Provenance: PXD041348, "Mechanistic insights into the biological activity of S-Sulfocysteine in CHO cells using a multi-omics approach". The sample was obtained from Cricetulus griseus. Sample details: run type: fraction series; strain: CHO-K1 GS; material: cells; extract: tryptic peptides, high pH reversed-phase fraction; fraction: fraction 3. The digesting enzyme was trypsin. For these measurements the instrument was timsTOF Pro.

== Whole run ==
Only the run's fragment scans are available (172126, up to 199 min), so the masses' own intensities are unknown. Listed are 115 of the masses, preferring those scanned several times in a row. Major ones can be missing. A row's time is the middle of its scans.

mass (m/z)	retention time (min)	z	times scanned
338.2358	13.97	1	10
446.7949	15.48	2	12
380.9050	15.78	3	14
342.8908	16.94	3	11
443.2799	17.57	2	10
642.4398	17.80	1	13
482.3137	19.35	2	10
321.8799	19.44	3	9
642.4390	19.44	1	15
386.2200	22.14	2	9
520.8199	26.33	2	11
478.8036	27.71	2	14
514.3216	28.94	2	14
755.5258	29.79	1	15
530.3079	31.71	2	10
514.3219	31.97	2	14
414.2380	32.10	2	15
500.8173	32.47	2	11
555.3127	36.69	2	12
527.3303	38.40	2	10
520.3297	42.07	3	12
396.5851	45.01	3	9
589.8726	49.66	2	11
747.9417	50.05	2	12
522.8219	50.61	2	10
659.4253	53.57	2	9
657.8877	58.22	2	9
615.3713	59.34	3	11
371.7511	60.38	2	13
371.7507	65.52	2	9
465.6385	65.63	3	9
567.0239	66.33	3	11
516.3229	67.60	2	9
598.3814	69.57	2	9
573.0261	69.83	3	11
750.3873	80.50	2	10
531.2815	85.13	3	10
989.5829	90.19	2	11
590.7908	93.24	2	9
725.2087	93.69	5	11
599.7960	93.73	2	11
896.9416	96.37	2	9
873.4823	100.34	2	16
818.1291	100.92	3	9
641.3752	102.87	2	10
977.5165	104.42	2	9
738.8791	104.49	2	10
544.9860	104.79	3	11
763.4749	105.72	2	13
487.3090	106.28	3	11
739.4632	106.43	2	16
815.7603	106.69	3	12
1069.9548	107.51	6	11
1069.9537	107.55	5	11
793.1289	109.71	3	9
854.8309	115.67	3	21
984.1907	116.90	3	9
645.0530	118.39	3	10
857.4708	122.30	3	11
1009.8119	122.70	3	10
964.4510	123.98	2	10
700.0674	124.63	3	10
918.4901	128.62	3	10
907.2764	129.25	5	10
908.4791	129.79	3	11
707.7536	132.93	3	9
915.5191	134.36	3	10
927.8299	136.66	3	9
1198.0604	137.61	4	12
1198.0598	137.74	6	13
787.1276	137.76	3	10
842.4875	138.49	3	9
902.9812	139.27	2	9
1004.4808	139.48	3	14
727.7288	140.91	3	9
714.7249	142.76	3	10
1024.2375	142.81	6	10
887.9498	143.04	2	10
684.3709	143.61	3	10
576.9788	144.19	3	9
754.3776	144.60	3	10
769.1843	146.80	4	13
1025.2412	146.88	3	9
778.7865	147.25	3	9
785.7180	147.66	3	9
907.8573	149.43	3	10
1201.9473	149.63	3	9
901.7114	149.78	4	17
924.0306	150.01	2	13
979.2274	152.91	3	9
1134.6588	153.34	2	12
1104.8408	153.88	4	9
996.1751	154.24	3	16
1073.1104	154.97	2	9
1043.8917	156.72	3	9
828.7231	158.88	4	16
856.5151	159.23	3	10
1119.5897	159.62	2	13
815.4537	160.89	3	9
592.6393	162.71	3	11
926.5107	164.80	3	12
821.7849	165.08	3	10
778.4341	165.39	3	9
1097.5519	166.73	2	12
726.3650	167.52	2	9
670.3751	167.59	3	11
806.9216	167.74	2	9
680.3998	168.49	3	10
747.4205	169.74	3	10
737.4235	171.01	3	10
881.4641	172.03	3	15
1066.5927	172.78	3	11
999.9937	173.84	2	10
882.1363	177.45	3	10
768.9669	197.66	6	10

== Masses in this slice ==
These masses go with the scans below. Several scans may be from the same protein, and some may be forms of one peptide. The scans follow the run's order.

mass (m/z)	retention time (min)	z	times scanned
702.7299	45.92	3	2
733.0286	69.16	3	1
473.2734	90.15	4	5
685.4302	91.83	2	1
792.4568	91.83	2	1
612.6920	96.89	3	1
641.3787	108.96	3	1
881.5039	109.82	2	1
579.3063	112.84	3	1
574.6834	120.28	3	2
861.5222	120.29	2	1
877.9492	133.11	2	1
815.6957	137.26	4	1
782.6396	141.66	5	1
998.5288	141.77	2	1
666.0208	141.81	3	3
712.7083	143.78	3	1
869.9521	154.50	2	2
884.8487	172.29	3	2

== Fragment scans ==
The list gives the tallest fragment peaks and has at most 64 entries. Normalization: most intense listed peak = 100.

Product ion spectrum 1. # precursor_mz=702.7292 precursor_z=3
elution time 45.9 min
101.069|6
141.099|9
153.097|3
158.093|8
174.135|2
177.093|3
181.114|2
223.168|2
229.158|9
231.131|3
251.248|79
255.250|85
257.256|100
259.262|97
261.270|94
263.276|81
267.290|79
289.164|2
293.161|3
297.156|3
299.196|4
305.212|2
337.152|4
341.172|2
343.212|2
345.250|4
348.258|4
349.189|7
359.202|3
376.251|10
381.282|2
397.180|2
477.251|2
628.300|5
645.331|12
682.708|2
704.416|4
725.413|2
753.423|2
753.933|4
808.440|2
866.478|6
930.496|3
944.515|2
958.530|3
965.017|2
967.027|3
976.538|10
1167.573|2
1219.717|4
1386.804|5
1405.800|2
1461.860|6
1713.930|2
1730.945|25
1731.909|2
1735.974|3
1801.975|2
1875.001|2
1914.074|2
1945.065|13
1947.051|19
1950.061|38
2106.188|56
Fragment matches:
349.189,y3 +SSR
477.251,y4 +Q
645.331,y6 +PA
1219.717,y9 +AAK[TMTpro]
753.423,y12^2 +GTQ
1730.945,y14 +PQ
376.251,b1 +[TMTpro]-A
958.530,b7
1461.860,b9 +AK[TMTpro]
158.093,y1-NH3
628.300,y6-NH3
808.440,y13-H2O^2
1713.930,y14-NH3
1914.074,b14-H2O
348.258,a1
2106.188,precursor
First choice: [TMTpro]-APQGTQAAK[TMTpro]PAQSSR
ID confidence: fairly confident, 90%
Protein: DUF4706 domain-containing protein (H671_3g8991, A0A061IGY6)

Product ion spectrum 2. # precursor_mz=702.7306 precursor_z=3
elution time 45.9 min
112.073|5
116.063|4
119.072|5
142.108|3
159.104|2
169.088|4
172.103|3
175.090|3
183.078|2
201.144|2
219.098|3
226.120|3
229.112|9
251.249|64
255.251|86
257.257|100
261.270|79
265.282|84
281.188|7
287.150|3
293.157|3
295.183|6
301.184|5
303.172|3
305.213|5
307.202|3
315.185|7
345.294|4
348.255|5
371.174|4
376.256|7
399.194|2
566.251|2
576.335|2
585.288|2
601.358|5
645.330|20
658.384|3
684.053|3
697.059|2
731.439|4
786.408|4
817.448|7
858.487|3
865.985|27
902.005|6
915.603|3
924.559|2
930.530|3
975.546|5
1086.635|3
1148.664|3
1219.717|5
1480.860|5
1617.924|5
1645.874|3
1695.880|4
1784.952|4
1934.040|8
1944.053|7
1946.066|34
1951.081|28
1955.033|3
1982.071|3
Same precursor as scan 1 and at about the same time. Recurring here: scan 1's b1, y6 and y9.
Fragment matches:
645.330,y6
1148.664,y8 +AK[TMTpro]
1219.717,y9 +A
817.448,y13^2
865.985,y14^2 +P
376.256,b1 +[TMTpro]-A
601.358,b3 +PQ
658.384,b4 +G
731.439,b9^2
348.255,a1
697.059,precursor-NH3^3
305.213,whole tag
First choice: [TMTpro]-APQGTQAAK[TMTpro]PAQSSR
ID confidence: fairly confident, 90%
Protein: DUF4706 domain-containing protein (H671_3g8991, A0A061IGY6)

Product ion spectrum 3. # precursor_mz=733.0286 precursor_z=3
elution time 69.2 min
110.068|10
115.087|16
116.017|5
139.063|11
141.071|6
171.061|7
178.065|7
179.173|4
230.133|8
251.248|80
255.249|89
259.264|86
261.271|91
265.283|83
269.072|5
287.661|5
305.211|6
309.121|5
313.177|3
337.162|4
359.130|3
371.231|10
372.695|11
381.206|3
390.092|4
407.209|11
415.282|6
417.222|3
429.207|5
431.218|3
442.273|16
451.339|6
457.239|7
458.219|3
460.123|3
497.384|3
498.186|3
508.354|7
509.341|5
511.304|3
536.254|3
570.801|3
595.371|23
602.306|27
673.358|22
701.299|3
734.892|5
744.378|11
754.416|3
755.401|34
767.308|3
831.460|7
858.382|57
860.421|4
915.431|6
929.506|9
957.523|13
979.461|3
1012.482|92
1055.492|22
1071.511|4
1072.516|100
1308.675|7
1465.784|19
Fragment matches:
595.371,y3 +SGK[TMTpro]
755.401,y4 +C[Carbamidomethyl]
915.431,y5 +C[Carbamidomethyl]
458.219,y5^2
1012.482,y6 +P
442.273,b1 +[TMTpro]-H
602.306,b2 +C[Carbamidomethyl]
744.378,b4 +AA
372.695,b4^2
1072.516,b7 +NVD
1055.492,b7-NH3
305.211,whole tag
First choice: [TMTpro]-HC[Carbamidomethyl]AANVDIPC[Carbamidomethyl]C[Carbamidomethyl]SGK[TMTpro]
ID confidence: confident, 99%
Protein: 5'-nucleotidase domain-containing protein 1 (Nt5dc1, A0A8C2MJB2)

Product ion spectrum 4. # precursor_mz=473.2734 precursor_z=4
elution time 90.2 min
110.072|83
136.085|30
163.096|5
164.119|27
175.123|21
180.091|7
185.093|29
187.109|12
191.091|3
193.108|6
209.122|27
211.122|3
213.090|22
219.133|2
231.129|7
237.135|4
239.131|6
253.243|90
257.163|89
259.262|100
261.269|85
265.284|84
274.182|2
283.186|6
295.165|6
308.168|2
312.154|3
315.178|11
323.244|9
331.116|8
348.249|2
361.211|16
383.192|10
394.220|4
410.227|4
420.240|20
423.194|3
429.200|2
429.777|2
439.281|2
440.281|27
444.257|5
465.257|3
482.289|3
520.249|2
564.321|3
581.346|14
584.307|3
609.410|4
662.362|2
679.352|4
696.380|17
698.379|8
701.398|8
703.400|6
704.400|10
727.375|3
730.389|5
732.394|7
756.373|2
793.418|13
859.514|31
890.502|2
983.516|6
Fragment matches: -
First choice: no peptide assigned

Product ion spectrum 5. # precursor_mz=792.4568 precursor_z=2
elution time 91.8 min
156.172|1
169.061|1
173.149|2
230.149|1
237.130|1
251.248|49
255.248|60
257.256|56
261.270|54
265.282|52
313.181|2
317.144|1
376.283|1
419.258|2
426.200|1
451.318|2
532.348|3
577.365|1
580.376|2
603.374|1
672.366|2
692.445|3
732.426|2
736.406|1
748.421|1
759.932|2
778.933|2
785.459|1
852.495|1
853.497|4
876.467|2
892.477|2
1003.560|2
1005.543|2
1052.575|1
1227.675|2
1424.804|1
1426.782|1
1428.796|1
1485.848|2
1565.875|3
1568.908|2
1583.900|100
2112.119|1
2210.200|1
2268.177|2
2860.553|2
Fragment matches:
451.318,y1 +K[TMTpro]
852.495,y4 +C[Carbamidomethyl]LQ
1052.575,y6 +AE
419.258,b1 +[TMTpro]-N
532.348,b2 +L
603.374,b3 +A
732.426,b4 +E
1005.543,b6 +C[Carbamidomethyl]L
1583.900,precursor
First choice: [TMTpro]-NLAEC[Carbamidomethyl]LQK[TMTpro]
ID confidence: fairly confident, 90%
Protein: Large ribosomal subunit protein mL62 (Mrpl58, A0A9J7JY12)

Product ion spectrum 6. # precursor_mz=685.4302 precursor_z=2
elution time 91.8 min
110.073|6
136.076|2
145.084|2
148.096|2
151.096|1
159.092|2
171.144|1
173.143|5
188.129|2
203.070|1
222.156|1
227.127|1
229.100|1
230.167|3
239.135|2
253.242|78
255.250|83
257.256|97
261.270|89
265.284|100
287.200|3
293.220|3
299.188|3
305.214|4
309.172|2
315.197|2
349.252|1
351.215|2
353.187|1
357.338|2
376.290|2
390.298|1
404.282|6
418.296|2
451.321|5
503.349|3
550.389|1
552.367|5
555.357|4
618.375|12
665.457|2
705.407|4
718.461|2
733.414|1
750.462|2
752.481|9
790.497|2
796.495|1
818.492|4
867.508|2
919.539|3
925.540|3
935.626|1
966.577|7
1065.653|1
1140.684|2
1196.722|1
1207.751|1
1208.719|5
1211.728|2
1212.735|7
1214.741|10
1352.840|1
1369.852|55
Fragment matches:
451.321,y1 +K[TMTpro]
552.367,y2 +T
752.481,y4 +SL
867.508,y5 +D
966.577,y6 +V
404.282,b1 +[TMTpro]-V
503.349,b2 +V
618.375,b3 +D
705.407,b4 +S
818.492,b5 +L
919.539,b6 +T
376.290,a1
790.497,a5
1369.852,precursor
305.214,whole tag
First choice: [TMTpro]-VVDSLTK[TMTpro]
ID confidence: fairly confident, 90%
Protein: 5'-nucleotidase domain-containing protein 1 (Nt5dc1, A0A8C2MJB2)

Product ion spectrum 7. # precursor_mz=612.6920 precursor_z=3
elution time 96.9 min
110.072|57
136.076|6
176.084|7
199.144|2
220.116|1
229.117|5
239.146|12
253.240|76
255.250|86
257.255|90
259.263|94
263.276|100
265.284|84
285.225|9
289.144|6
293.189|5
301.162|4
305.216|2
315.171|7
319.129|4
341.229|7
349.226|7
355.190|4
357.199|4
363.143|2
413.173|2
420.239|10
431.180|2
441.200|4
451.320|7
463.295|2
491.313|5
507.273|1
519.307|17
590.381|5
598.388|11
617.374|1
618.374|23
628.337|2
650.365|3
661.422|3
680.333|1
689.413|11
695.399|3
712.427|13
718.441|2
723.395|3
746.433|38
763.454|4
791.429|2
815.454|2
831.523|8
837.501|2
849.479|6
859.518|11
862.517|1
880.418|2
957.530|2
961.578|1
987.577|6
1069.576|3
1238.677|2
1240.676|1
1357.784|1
Fragment matches:
451.320,y1 +K[TMTpro]
598.388,y2 +F
712.427,y3 +N
849.479,y4 +H
420.239,b1 +[TMTpro]-D
519.307,b2 +V
618.374,b3 +V
689.413,b4 +A
746.433,b5 +G
859.518,b6 +I
987.577,b7 +Q
1238.677,b9 +HN
695.399,y3-NH3
491.313,a2
590.381,a3
661.422,a4
718.441,a5
831.523,a6
110.072,imm H
First choice: [TMTpro]-DVVAGIQHNFK[TMTpro]
ID confidence: confident, 99%
Protein: 5'-nucleotidase domain-containing protein 1 (Nt5dc1, A0A8C2MJB2)

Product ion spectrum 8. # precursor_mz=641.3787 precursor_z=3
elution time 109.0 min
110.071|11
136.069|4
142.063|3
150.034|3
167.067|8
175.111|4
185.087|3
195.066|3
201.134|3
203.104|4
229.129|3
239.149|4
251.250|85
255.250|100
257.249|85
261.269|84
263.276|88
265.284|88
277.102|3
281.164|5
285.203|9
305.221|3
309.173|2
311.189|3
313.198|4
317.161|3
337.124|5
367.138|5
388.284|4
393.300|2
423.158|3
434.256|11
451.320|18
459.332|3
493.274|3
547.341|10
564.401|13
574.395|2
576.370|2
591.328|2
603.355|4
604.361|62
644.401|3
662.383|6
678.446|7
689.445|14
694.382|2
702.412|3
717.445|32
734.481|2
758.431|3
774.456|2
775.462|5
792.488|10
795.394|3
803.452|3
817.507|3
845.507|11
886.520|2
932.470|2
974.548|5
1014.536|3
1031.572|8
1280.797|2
Fragment matches:
451.320,y1 +K[TMTpro]
564.401,y2 +L
678.446,y3 +N
792.488,y4 +N
434.256,b1 +[TMTpro]-E
547.341,b2 +L
604.361,b3 +G
717.445,b4 +L
845.507,b5 +Q
974.548,b6 +E
1031.572,b7 +G
775.462,y4-NH3
1014.536,b7-NH3
576.370,a3
817.507,a5
First choice: [TMTpro]-ELGLQEGVNNLK[TMTpro]
ID confidence: confident, 99%
Protein: DnaJ homolog subfamily C member 9 (I79_017689, G3I2P6)

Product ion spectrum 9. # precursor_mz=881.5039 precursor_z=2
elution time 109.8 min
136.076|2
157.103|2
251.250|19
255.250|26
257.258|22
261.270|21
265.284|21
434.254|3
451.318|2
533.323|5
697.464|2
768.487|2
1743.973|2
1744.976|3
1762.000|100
Fragment matches:
451.318,y1 +K[TMTpro]
697.464,y3 +FV
768.487,y4 +A
434.254,b1 +[TMTpro]-E
533.323,b2 +V
1762.000,precursor
136.076,imm Y
First choice: [TMTpro]-EVPSYNAFVK[TMTpro]
ID confidence: fairly confident, 90%
Protein: DnaJ homolog subfamily C member 9 (I79_017689, G3I2P6)

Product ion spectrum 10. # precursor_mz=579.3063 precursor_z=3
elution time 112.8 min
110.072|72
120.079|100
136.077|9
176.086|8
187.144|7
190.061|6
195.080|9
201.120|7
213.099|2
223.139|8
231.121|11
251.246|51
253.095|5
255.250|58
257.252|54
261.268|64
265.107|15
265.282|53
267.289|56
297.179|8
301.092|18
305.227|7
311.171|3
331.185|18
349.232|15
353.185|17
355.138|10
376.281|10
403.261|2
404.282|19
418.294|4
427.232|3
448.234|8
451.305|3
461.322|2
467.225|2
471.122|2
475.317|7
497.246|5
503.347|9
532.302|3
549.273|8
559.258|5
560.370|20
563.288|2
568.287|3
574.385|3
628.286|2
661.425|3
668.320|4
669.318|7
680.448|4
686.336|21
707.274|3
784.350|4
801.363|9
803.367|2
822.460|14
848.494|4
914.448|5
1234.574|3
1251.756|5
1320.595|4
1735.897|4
Fragment matches:
448.234,y3 +LC[Carbamidomethyl]R
549.273,y4 +T
686.336,y5 +H
801.363,y6 +D
914.448,y7 +L
404.282,b1 +[TMTpro]-V
503.347,b2 +V
560.370,b3 +G
822.460,b5 +FD
668.320,y5-H2O
669.318,y5-NH3
784.350,y6-NH3
376.281,a1
1735.897,precursor
467.225,int. LDHT
110.072,imm H
120.079,imm F
First choice: [TMTpro]-VVGFDLDHTLC[Carbamidomethyl]R
ID confidence: confident, 99%
Protein: 5'-nucleotidase domain-containing protein 1 (Nt5dc1, A0A8C2MJB2)

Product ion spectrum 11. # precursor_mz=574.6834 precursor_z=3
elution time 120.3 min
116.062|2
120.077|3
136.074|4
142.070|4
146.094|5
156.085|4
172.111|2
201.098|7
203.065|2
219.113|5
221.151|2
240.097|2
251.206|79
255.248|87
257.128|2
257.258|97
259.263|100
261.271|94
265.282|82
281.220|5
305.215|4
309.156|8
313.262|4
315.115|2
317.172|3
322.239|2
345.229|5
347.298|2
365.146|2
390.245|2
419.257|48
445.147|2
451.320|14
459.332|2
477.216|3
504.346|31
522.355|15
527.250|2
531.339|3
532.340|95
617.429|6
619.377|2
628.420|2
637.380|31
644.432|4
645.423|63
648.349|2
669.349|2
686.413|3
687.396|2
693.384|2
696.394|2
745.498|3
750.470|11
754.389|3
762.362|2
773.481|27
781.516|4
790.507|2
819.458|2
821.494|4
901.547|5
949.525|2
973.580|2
Fragment matches:
451.320,y1 +K[TMTpro]
522.355,y2 +A
637.380,y3 +D
750.470,y4 +I
821.494,y5 +A
419.257,b1 +[TMTpro]-N
532.340,b2 +I
645.423,b3 +I
773.481,b4 +Q
901.547,b5 +Q
619.377,y3-H2O
504.346,a2
617.429,a3
305.215,whole tag
First choice: [TMTpro]-NIIQQAIDAK[TMTpro]
ID confidence: confident, 99%
Protein: DnaJ homolog subfamily C member 9 (I79_017689, G3I2P6)

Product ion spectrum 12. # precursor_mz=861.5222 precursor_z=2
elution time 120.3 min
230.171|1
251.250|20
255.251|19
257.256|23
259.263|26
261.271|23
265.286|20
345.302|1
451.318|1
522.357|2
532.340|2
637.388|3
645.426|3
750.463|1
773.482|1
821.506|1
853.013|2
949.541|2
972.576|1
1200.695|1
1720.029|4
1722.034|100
Same neutral mass as scan 11, in a different charge state and at about the same time. The peaks in common include scan 11's b2, b3, b4, y1, y2, y3, y4 and y5.
Fragment matches:
451.318,y1 +K[TMTpro]
522.357,y2 +A
637.388,y3 +D
750.463,y4 +I
821.506,y5 +A
532.340,b2 +[TMTpro]-NI
645.426,b3 +I
773.482,b4 +Q
972.576,b6 +QA
1200.695,b8 +ID
853.013,precursor-NH3^2
1722.034,precursor
First choice: [TMTpro]-NIIQQAIDAK[TMTpro]
ID confidence: fairly confident, 90%
Protein: DnaJ homolog subfamily C member 9 (I79_017689, G3I2P6)

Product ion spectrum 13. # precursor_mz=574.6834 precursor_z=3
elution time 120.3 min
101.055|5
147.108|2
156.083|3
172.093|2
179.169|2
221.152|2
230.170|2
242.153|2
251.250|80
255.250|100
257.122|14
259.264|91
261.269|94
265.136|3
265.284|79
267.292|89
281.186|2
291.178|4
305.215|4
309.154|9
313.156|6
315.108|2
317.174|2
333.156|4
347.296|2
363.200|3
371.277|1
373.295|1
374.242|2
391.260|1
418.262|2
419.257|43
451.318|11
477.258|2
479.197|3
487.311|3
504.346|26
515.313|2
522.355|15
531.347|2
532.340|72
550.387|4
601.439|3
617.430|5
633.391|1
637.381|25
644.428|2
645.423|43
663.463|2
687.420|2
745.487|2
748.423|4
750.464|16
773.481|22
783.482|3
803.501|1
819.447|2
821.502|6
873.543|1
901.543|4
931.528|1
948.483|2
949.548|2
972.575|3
The same precursor as scan 11 and at about the same time. The peaks in common include that scan's b3, b4, b5, y1, y2, y3, y4 and y5.
Fragment matches:
451.318,y1 +K[TMTpro]
522.355,y2 +A
637.381,y3 +D
750.464,y4 +I
821.502,y5 +A
419.257,b1 +[TMTpro]-N
532.340,b2 +I
645.423,b3 +I
773.481,b4 +Q
901.543,b5 +Q
972.575,b6 +A
515.313,b2-NH3
391.260,a1
504.346,a2
617.430,a3
745.487,a4
873.543,a5
305.215,whole tag
First choice: [TMTpro]-NIIQQAIDAK[TMTpro]
ID confidence: confident, 99%
Protein: DnaJ homolog subfamily C member 9 (I79_017689, G3I2P6)

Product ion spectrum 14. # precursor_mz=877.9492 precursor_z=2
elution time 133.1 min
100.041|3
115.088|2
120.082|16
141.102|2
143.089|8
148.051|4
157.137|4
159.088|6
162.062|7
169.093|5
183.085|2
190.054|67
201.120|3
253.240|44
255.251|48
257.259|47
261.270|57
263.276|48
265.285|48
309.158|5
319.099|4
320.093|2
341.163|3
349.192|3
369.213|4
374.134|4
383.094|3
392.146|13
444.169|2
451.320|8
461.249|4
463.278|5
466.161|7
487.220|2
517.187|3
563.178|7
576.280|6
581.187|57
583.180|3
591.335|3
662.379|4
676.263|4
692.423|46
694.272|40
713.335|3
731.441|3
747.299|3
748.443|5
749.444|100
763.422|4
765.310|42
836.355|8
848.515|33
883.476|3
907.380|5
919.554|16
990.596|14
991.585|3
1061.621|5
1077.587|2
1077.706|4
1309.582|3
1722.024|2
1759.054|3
Fragment matches:
451.320,y1 +K[TMTpro]
692.423,y4 +PGS
749.444,y5 +G
848.515,y6 +V
919.554,y7 +A
990.596,y8 +A
1061.621,y9 +A
190.054,b1 +[Acetyl]-M[Oxidation]
319.099,b2 +E
466.161,b3 +F
581.187,b4 +D
694.272,b5 +L
765.310,b6 +A
836.355,b7 +A
907.380,b8 +A
731.441,y5-H2O
563.178,b4-H2O
676.263,b5-H2O
747.299,b6-H2O
374.134,int. EFD-H2O
392.146,int. EFD
120.082,imm F
First choice: [Acetyl]-M[Oxidation]EFDLAAAVGPGSK[TMTpro]
ID confidence: confident, 99%
Protein: Immortalization up-regulated protein-like (LOC113837215, A0A8C2QHI2)

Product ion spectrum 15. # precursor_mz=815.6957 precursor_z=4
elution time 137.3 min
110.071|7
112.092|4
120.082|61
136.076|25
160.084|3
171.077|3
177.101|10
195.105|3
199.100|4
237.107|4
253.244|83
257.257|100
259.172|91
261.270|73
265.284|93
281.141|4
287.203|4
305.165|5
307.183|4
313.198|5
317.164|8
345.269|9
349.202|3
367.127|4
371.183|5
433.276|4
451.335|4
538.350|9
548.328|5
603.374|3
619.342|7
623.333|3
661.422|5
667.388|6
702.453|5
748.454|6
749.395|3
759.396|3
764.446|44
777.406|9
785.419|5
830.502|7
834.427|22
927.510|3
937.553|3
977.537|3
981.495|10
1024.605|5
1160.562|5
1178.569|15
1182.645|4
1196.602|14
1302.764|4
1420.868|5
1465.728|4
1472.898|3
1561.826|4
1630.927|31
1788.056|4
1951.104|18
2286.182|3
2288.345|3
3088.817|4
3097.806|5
Fragment matches:
538.350,y2 +SK[TMTpro]
667.388,y3 +E
764.446,y4 +P
927.510,y5 +Y
1472.898,y7 +K[TMTpro]L
1788.056,y10 +SLD
1951.104,y11 +Y
433.276,b1 +[TMTpro]-Q
619.342,b3 +AD
777.406,b5 +GT
834.427,b6 +G
981.495,b7 +F
759.396,b5-H2O
1178.569,b9-H2O
661.422,int. LDK[TMTpro]
748.454,int. SLDK[TMTpro]
120.082,imm F
136.076,imm Y
First choice: [TMTpro]-QADGTGFQSIYSLDK[TMTpro]LYPESK[TMTpro]
ID confidence: confident, 99%
Protein: Large ribosomal subunit protein mL62 (Mrpl58, A0A9J7JY12)

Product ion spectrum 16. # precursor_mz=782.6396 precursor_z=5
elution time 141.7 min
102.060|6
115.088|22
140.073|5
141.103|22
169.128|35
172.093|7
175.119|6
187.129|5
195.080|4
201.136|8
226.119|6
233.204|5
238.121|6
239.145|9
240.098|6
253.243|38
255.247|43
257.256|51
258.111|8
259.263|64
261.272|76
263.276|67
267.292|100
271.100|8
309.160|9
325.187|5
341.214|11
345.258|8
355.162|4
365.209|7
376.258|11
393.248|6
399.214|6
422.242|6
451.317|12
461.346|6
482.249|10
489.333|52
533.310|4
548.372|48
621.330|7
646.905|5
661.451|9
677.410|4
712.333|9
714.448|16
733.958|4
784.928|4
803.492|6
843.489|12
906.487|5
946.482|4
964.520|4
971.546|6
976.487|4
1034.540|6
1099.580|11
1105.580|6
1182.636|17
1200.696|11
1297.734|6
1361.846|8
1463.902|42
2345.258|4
Fragment matches:
451.317,y1 +K[TMTpro]
548.372,y2 +P
661.451,y3 +L
376.258,b1 +[TMTpro]-A
489.333,b2 +I
714.448,b4 +PQ
843.489,b5 +E
971.546,b6 +Q
1182.636,b8-H2O
461.346,a2
First choice: [TMTpro]-AIPQEQQTLSSVSTEQEVPQPVQAPASLLPK[TMTpro]
ID confidence: fairly confident, 90%
Protein: DUF4706 domain-containing protein (H671_3g8991, A0A061IGY6)

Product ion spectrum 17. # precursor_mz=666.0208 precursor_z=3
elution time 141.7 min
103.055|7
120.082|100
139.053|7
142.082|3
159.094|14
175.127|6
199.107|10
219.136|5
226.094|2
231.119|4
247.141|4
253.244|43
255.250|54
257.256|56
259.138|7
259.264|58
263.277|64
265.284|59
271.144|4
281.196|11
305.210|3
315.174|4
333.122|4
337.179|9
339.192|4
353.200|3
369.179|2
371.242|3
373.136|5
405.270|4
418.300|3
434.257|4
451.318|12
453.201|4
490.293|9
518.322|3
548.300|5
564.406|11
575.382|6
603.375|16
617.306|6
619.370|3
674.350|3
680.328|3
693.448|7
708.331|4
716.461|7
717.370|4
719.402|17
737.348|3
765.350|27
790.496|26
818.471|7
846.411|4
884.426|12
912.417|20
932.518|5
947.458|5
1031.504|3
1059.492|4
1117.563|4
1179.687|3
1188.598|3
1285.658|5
Fragment matches:
451.318,y1 +K[TMTpro]
564.406,y2 +I
693.448,y3 +E
790.496,y4 +P
434.257,b1 +[TMTpro]-E
548.300,b2 +N
708.331,b3 +C[Carbamidomethyl]
765.350,b4 +G
912.417,b5 +F
1059.492,b6 +F
680.328,a3
884.426,a5
120.082,imm F
First choice: [TMTpro]-ENC[Carbamidomethyl]GFFFPEIK[TMTpro]
ID confidence: confident, 99%
Protein: 5'-nucleotidase domain-containing protein 1 (Nt5dc1, A0A8C2MJB2)

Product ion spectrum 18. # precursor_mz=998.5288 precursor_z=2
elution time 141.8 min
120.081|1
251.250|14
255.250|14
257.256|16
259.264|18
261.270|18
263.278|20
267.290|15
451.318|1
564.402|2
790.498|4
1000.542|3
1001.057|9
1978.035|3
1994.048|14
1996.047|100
The same neutral mass as scan 17, in a different charge state and at about the same time. Shared peaks include scan 17's y1, y2 and y4.
Fragment matches:
451.318,y1 +K[TMTpro]
564.402,y2 +I
790.498,y4 +PE
1996.047,precursor
120.081,imm F
First choice: [TMTpro]-ENC[Carbamidomethyl]GFFFPEIK[TMTpro]
ID confidence: fairly confident, 90%
Protein: 5'-nucleotidase domain-containing protein 1 (Nt5dc1, A0A8C2MJB2)

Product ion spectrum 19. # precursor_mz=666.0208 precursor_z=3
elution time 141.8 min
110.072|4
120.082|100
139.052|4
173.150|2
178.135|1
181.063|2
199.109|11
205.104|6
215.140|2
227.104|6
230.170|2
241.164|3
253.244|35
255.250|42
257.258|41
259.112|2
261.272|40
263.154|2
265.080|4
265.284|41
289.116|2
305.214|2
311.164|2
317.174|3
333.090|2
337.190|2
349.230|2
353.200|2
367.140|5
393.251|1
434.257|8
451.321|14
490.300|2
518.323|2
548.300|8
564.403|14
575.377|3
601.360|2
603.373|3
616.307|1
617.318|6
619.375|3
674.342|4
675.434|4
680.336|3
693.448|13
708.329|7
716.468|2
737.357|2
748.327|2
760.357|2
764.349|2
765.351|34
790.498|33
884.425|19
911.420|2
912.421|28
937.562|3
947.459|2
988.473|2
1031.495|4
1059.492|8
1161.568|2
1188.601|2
The same precursor as scan 17 and at about the same time. Shared peaks include scan 17's b3, b4, b5, b6, y1, y2, y3 and y4.
Fragment matches:
451.321,y1 +K[TMTpro]
564.403,y2 +I
693.448,y3 +E
790.498,y4 +P
937.562,y5 +F
434.257,b1 +[TMTpro]-E
548.300,b2 +N
708.329,b3 +C[Carbamidomethyl]
765.351,b4 +G
912.421,b5 +F
1059.492,b6 +F
675.434,y3-H2O
748.327,b4-NH3
680.336,a3
737.357,a4
884.425,a5
1031.495,a6
199.109,int. PE-CO
227.104,int. PE
120.082,imm F
305.214,whole tag
First choice: [TMTpro]-ENC[Carbamidomethyl]GFFFPEIK[TMTpro]
ID confidence: confident, 99%
Protein: 5'-nucleotidase domain-containing protein 1 (Nt5dc1, A0A8C2MJB2)

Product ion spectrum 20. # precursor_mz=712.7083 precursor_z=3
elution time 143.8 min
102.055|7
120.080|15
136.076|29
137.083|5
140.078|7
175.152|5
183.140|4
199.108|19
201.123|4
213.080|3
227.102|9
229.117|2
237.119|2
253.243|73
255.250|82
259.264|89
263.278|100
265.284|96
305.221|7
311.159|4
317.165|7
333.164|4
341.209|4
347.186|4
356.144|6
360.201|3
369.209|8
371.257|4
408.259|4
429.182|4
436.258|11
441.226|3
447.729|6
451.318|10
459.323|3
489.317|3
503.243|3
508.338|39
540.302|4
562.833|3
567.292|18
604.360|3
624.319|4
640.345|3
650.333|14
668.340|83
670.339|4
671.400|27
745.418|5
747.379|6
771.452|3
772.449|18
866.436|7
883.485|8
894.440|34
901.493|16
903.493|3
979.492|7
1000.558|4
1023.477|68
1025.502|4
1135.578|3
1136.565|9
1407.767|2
Fragment matches:
451.318,y1 +K[TMTpro]
508.338,y2 +G
671.400,y3 +Y
772.449,y4 +T
901.493,y5 +E
1000.558,y6 +V
436.258,b1 +[TMTpro]-M
567.292,b2 +M
668.340,b3 +T
894.440,b5 +PE
1023.477,b6 +E
1136.565,b7 +L
883.485,y5-H2O
650.333,b3-H2O
747.379,b4-H2O
408.259,a1
640.345,a3
866.436,a5
356.144,int. PEE
102.055,imm E
136.076,imm Y
First choice: [TMTpro]-MMTPEELVETYGK[TMTpro]
ID confidence: confident, 99%
Protein: 5'-nucleotidase domain-containing protein 1 (Nt5dc1, A0A8C2MJB2)

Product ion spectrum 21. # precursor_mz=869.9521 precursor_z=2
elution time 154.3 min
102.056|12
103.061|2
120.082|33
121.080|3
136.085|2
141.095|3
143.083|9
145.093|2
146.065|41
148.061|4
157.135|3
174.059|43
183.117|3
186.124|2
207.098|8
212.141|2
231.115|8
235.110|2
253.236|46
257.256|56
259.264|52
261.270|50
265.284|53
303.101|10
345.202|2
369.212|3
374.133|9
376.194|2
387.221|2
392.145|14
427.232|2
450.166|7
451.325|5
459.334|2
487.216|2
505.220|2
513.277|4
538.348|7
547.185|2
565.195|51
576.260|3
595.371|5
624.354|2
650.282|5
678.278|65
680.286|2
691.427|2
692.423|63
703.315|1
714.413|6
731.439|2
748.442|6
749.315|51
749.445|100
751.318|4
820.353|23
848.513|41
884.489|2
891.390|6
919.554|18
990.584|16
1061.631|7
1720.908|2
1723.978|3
Against scan 14, the neutral mass is about 15.99 Da lighter. Recurring here: that scan's y4, y5, y6, y7, y8 and y9. Moved by the same mass: scan 14's b1 to 174.059, b2 to 303.101, b3 to 450.166, b4 to 565.195, b5 to 678.278.
Fragment matches:
538.348,y2 +SK[TMTpro]
595.371,y3 +G
692.423,y4 +P
749.445,y5 +G
848.513,y6 +V
919.554,y7 +A
990.584,y8 +A
1061.631,y9 +A
174.059,b1 +[Acetyl]-M
303.101,b2 +E
450.166,b3 +F
565.195,b4 +D
678.278,b5 +L
749.315,b6 +A
820.353,b7 +A
891.390,b8 +A
731.439,y5-H2O
547.185,b4-H2O
146.065,a1
650.282,a5
374.133,int. EFD-H2O
392.145,int. EFD
102.056,imm E
120.082,imm F
103.061,imm E iso1
First choice: [Acetyl]-MEFDLAAAVGPGSK[TMTpro]
ID confidence: confident, 99%
Protein: Immortalization up-regulated protein-like (LOC113837215, A0A8C2QHI2)

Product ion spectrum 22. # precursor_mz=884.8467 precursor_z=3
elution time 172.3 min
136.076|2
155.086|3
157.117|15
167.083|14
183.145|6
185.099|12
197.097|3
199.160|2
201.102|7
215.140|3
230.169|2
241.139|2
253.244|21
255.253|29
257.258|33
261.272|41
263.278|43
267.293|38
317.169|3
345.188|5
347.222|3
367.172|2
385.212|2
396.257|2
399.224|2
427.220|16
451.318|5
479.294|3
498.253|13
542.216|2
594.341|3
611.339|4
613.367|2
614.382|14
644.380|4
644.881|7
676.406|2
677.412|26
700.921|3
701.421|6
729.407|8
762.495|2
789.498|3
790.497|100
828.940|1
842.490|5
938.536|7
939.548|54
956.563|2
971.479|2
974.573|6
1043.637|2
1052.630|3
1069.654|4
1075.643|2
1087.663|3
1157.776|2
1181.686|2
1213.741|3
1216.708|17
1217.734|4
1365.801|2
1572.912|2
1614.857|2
Fragment matches:
451.318,y1 +K[TMTpro]
614.382,y2 +Y
729.407,y3 +D
842.490,y4 +L
939.548,y5 +P
1052.630,y6 +L
1365.801,y9 +IAE
677.412,b4
790.497,b5 +I
974.573,b7 +PS
1087.663,b8 +L
1216.708,b9 +E
956.563,b7-H2O
1069.654,b8-H2O
427.220,int. PSLE
498.253,int. PSLEA
611.339,int. PSLEAI
136.076,imm Y
First choice: [TMTpro]-STIAIPSLEAIAELPLDYK[TMTpro]
ID confidence: confident, 99%
Protein: 5'-nucleotidase domain-containing protein 1 (Nt5dc1, A0A8C2MJB2)

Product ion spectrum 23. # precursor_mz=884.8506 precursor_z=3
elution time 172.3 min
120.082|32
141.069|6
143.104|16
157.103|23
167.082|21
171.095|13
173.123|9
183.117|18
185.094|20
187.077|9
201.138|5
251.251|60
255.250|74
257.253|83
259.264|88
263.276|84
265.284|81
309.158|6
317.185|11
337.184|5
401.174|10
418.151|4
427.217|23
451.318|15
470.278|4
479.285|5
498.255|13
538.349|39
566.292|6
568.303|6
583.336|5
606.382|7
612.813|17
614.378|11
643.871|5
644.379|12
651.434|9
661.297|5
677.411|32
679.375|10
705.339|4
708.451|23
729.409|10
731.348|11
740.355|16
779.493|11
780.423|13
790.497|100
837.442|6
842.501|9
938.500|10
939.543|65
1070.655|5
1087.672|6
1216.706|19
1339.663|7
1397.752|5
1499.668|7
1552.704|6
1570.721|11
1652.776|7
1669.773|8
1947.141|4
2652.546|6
The same precursor as scan 22 and at about the same time. The peaks in common include scan 22's b5, b8, b9, y1, y2, y3, y4 and y5.
Fragment matches:
451.318,y1 +K[TMTpro]
614.378,y2 +Y
729.409,y3 +D
842.501,y4 +L
939.543,y5 +P
470.278,y5^2
606.382,b3 +[TMTpro]-STI
677.411,b4 +A
790.497,b5 +I
1087.672,b8 +PSL
1216.706,b9 +E
427.217,int. PSLE
498.255,int. PSLEA
First choice: [TMTpro]-STIAIPSLEAIAELPLDYK[TMTpro]
ID confidence: confident, 99%
Protein: 5'-nucleotidase domain-containing protein 1 (Nt5dc1, A0A8C2MJB2)

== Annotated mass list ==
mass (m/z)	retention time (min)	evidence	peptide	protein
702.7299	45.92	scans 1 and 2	[TMTpro]-APQGTQAAK[TMTpro]PAQSSR	DUF4706 domain-containing protein (A0A061IGY6)
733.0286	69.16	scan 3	[TMTpro]-HC[Carbamidomethyl]AANVDIPC[Carbamidomethyl]C[Carbamidomethyl]SGK[TMTpro]	Nt5dc1
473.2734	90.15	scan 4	unassigned	-
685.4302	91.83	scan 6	[TMTpro]-VVDSLTK[TMTpro]	Nt5dc1
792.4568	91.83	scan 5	[TMTpro]-NLAEC[Carbamidomethyl]LQK[TMTpro]	Mrpl58
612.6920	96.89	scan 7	[TMTpro]-DVVAGIQHNFK[TMTpro]	Nt5dc1
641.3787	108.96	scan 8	[TMTpro]-ELGLQEGVNNLK[TMTpro]	DnaJ homolog subfamily C member 9 (G3I2P6)
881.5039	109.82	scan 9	[TMTpro]-EVPSYNAFVK[TMTpro]	DnaJ homolog subfamily C member 9 (G3I2P6)
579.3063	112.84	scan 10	[TMTpro]-VVGFDLDHTLC[Carbamidomethyl]R	Nt5dc1
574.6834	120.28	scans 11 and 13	[TMTpro]-NIIQQAIDAK[TMTpro]	DnaJ homolog subfamily C member 9 (G3I2P6)
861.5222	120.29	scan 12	[TMTpro]-NIIQQAIDAK[TMTpro]	DnaJ homolog subfamily C member 9 (G3I2P6)
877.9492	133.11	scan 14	[Acetyl]-M[Oxidation]EFDLAAAVGPGSK[TMTpro]	Immortalization up-regulated protein-like (A0A8C2QHI2)
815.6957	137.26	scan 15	[TMTpro]-QADGTGFQSIYSLDK[TMTpro]LYPESK[TMTpro]	Mrpl58
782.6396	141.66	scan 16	[TMTpro]-AIPQEQQTLSSVSTEQEVPQPVQAPASLLPK[TMTpro]	DUF4706 domain-containing protein (A0A061IGY6)
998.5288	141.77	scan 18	[TMTpro]-ENC[Carbamidomethyl]GFFFPEIK[TMTpro]	Nt5dc1
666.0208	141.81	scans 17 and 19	[TMTpro]-ENC[Carbamidomethyl]GFFFPEIK[TMTpro]	Nt5dc1
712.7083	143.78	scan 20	[TMTpro]-MMTPEELVETYGK[TMTpro]	Nt5dc1
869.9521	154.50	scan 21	[Acetyl]-MEFDLAAAVGPGSK[TMTpro]	Immortalization up-regulated protein-like (A0A8C2QHI2)
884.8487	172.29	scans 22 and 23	[TMTpro]-STIAIPSLEAIAELPLDYK[TMTpro]	Nt5dc1

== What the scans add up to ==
- Scans 1, 2 and 16: 2 peptides of DUF4706 domain-containing protein (H671_3g8991, A0A061IGY6). These scans cover residues 123-137 and 206-236 of its 371 residues.
- Scans 3, 6, 7, 10, 17, 18, 19, 20, 22 and 23: 7 peptides of 5'-nucleotidase domain-containing protein 1 (Nt5dc1, A0A8C2MJB2). These scans cover residues 12-23, 93-105, 116-129, 148-154, 167-177, 183-193 and 408-426 of its 462 residues.
- Scans 5 and 15: 2 peptides of Large ribosomal subunit protein mL62 (Mrpl58, A0A9J7JY12). These scans cover residues 33-53 and 146-153 of its 286 residues.
- Scans 8, 9, 11, 12 and 13: 3 peptides of DnaJ homolog subfamily C member 9 (I79_017689, G3I2P6). These scans cover residues 161-180 and 206-217 of its 317 residues.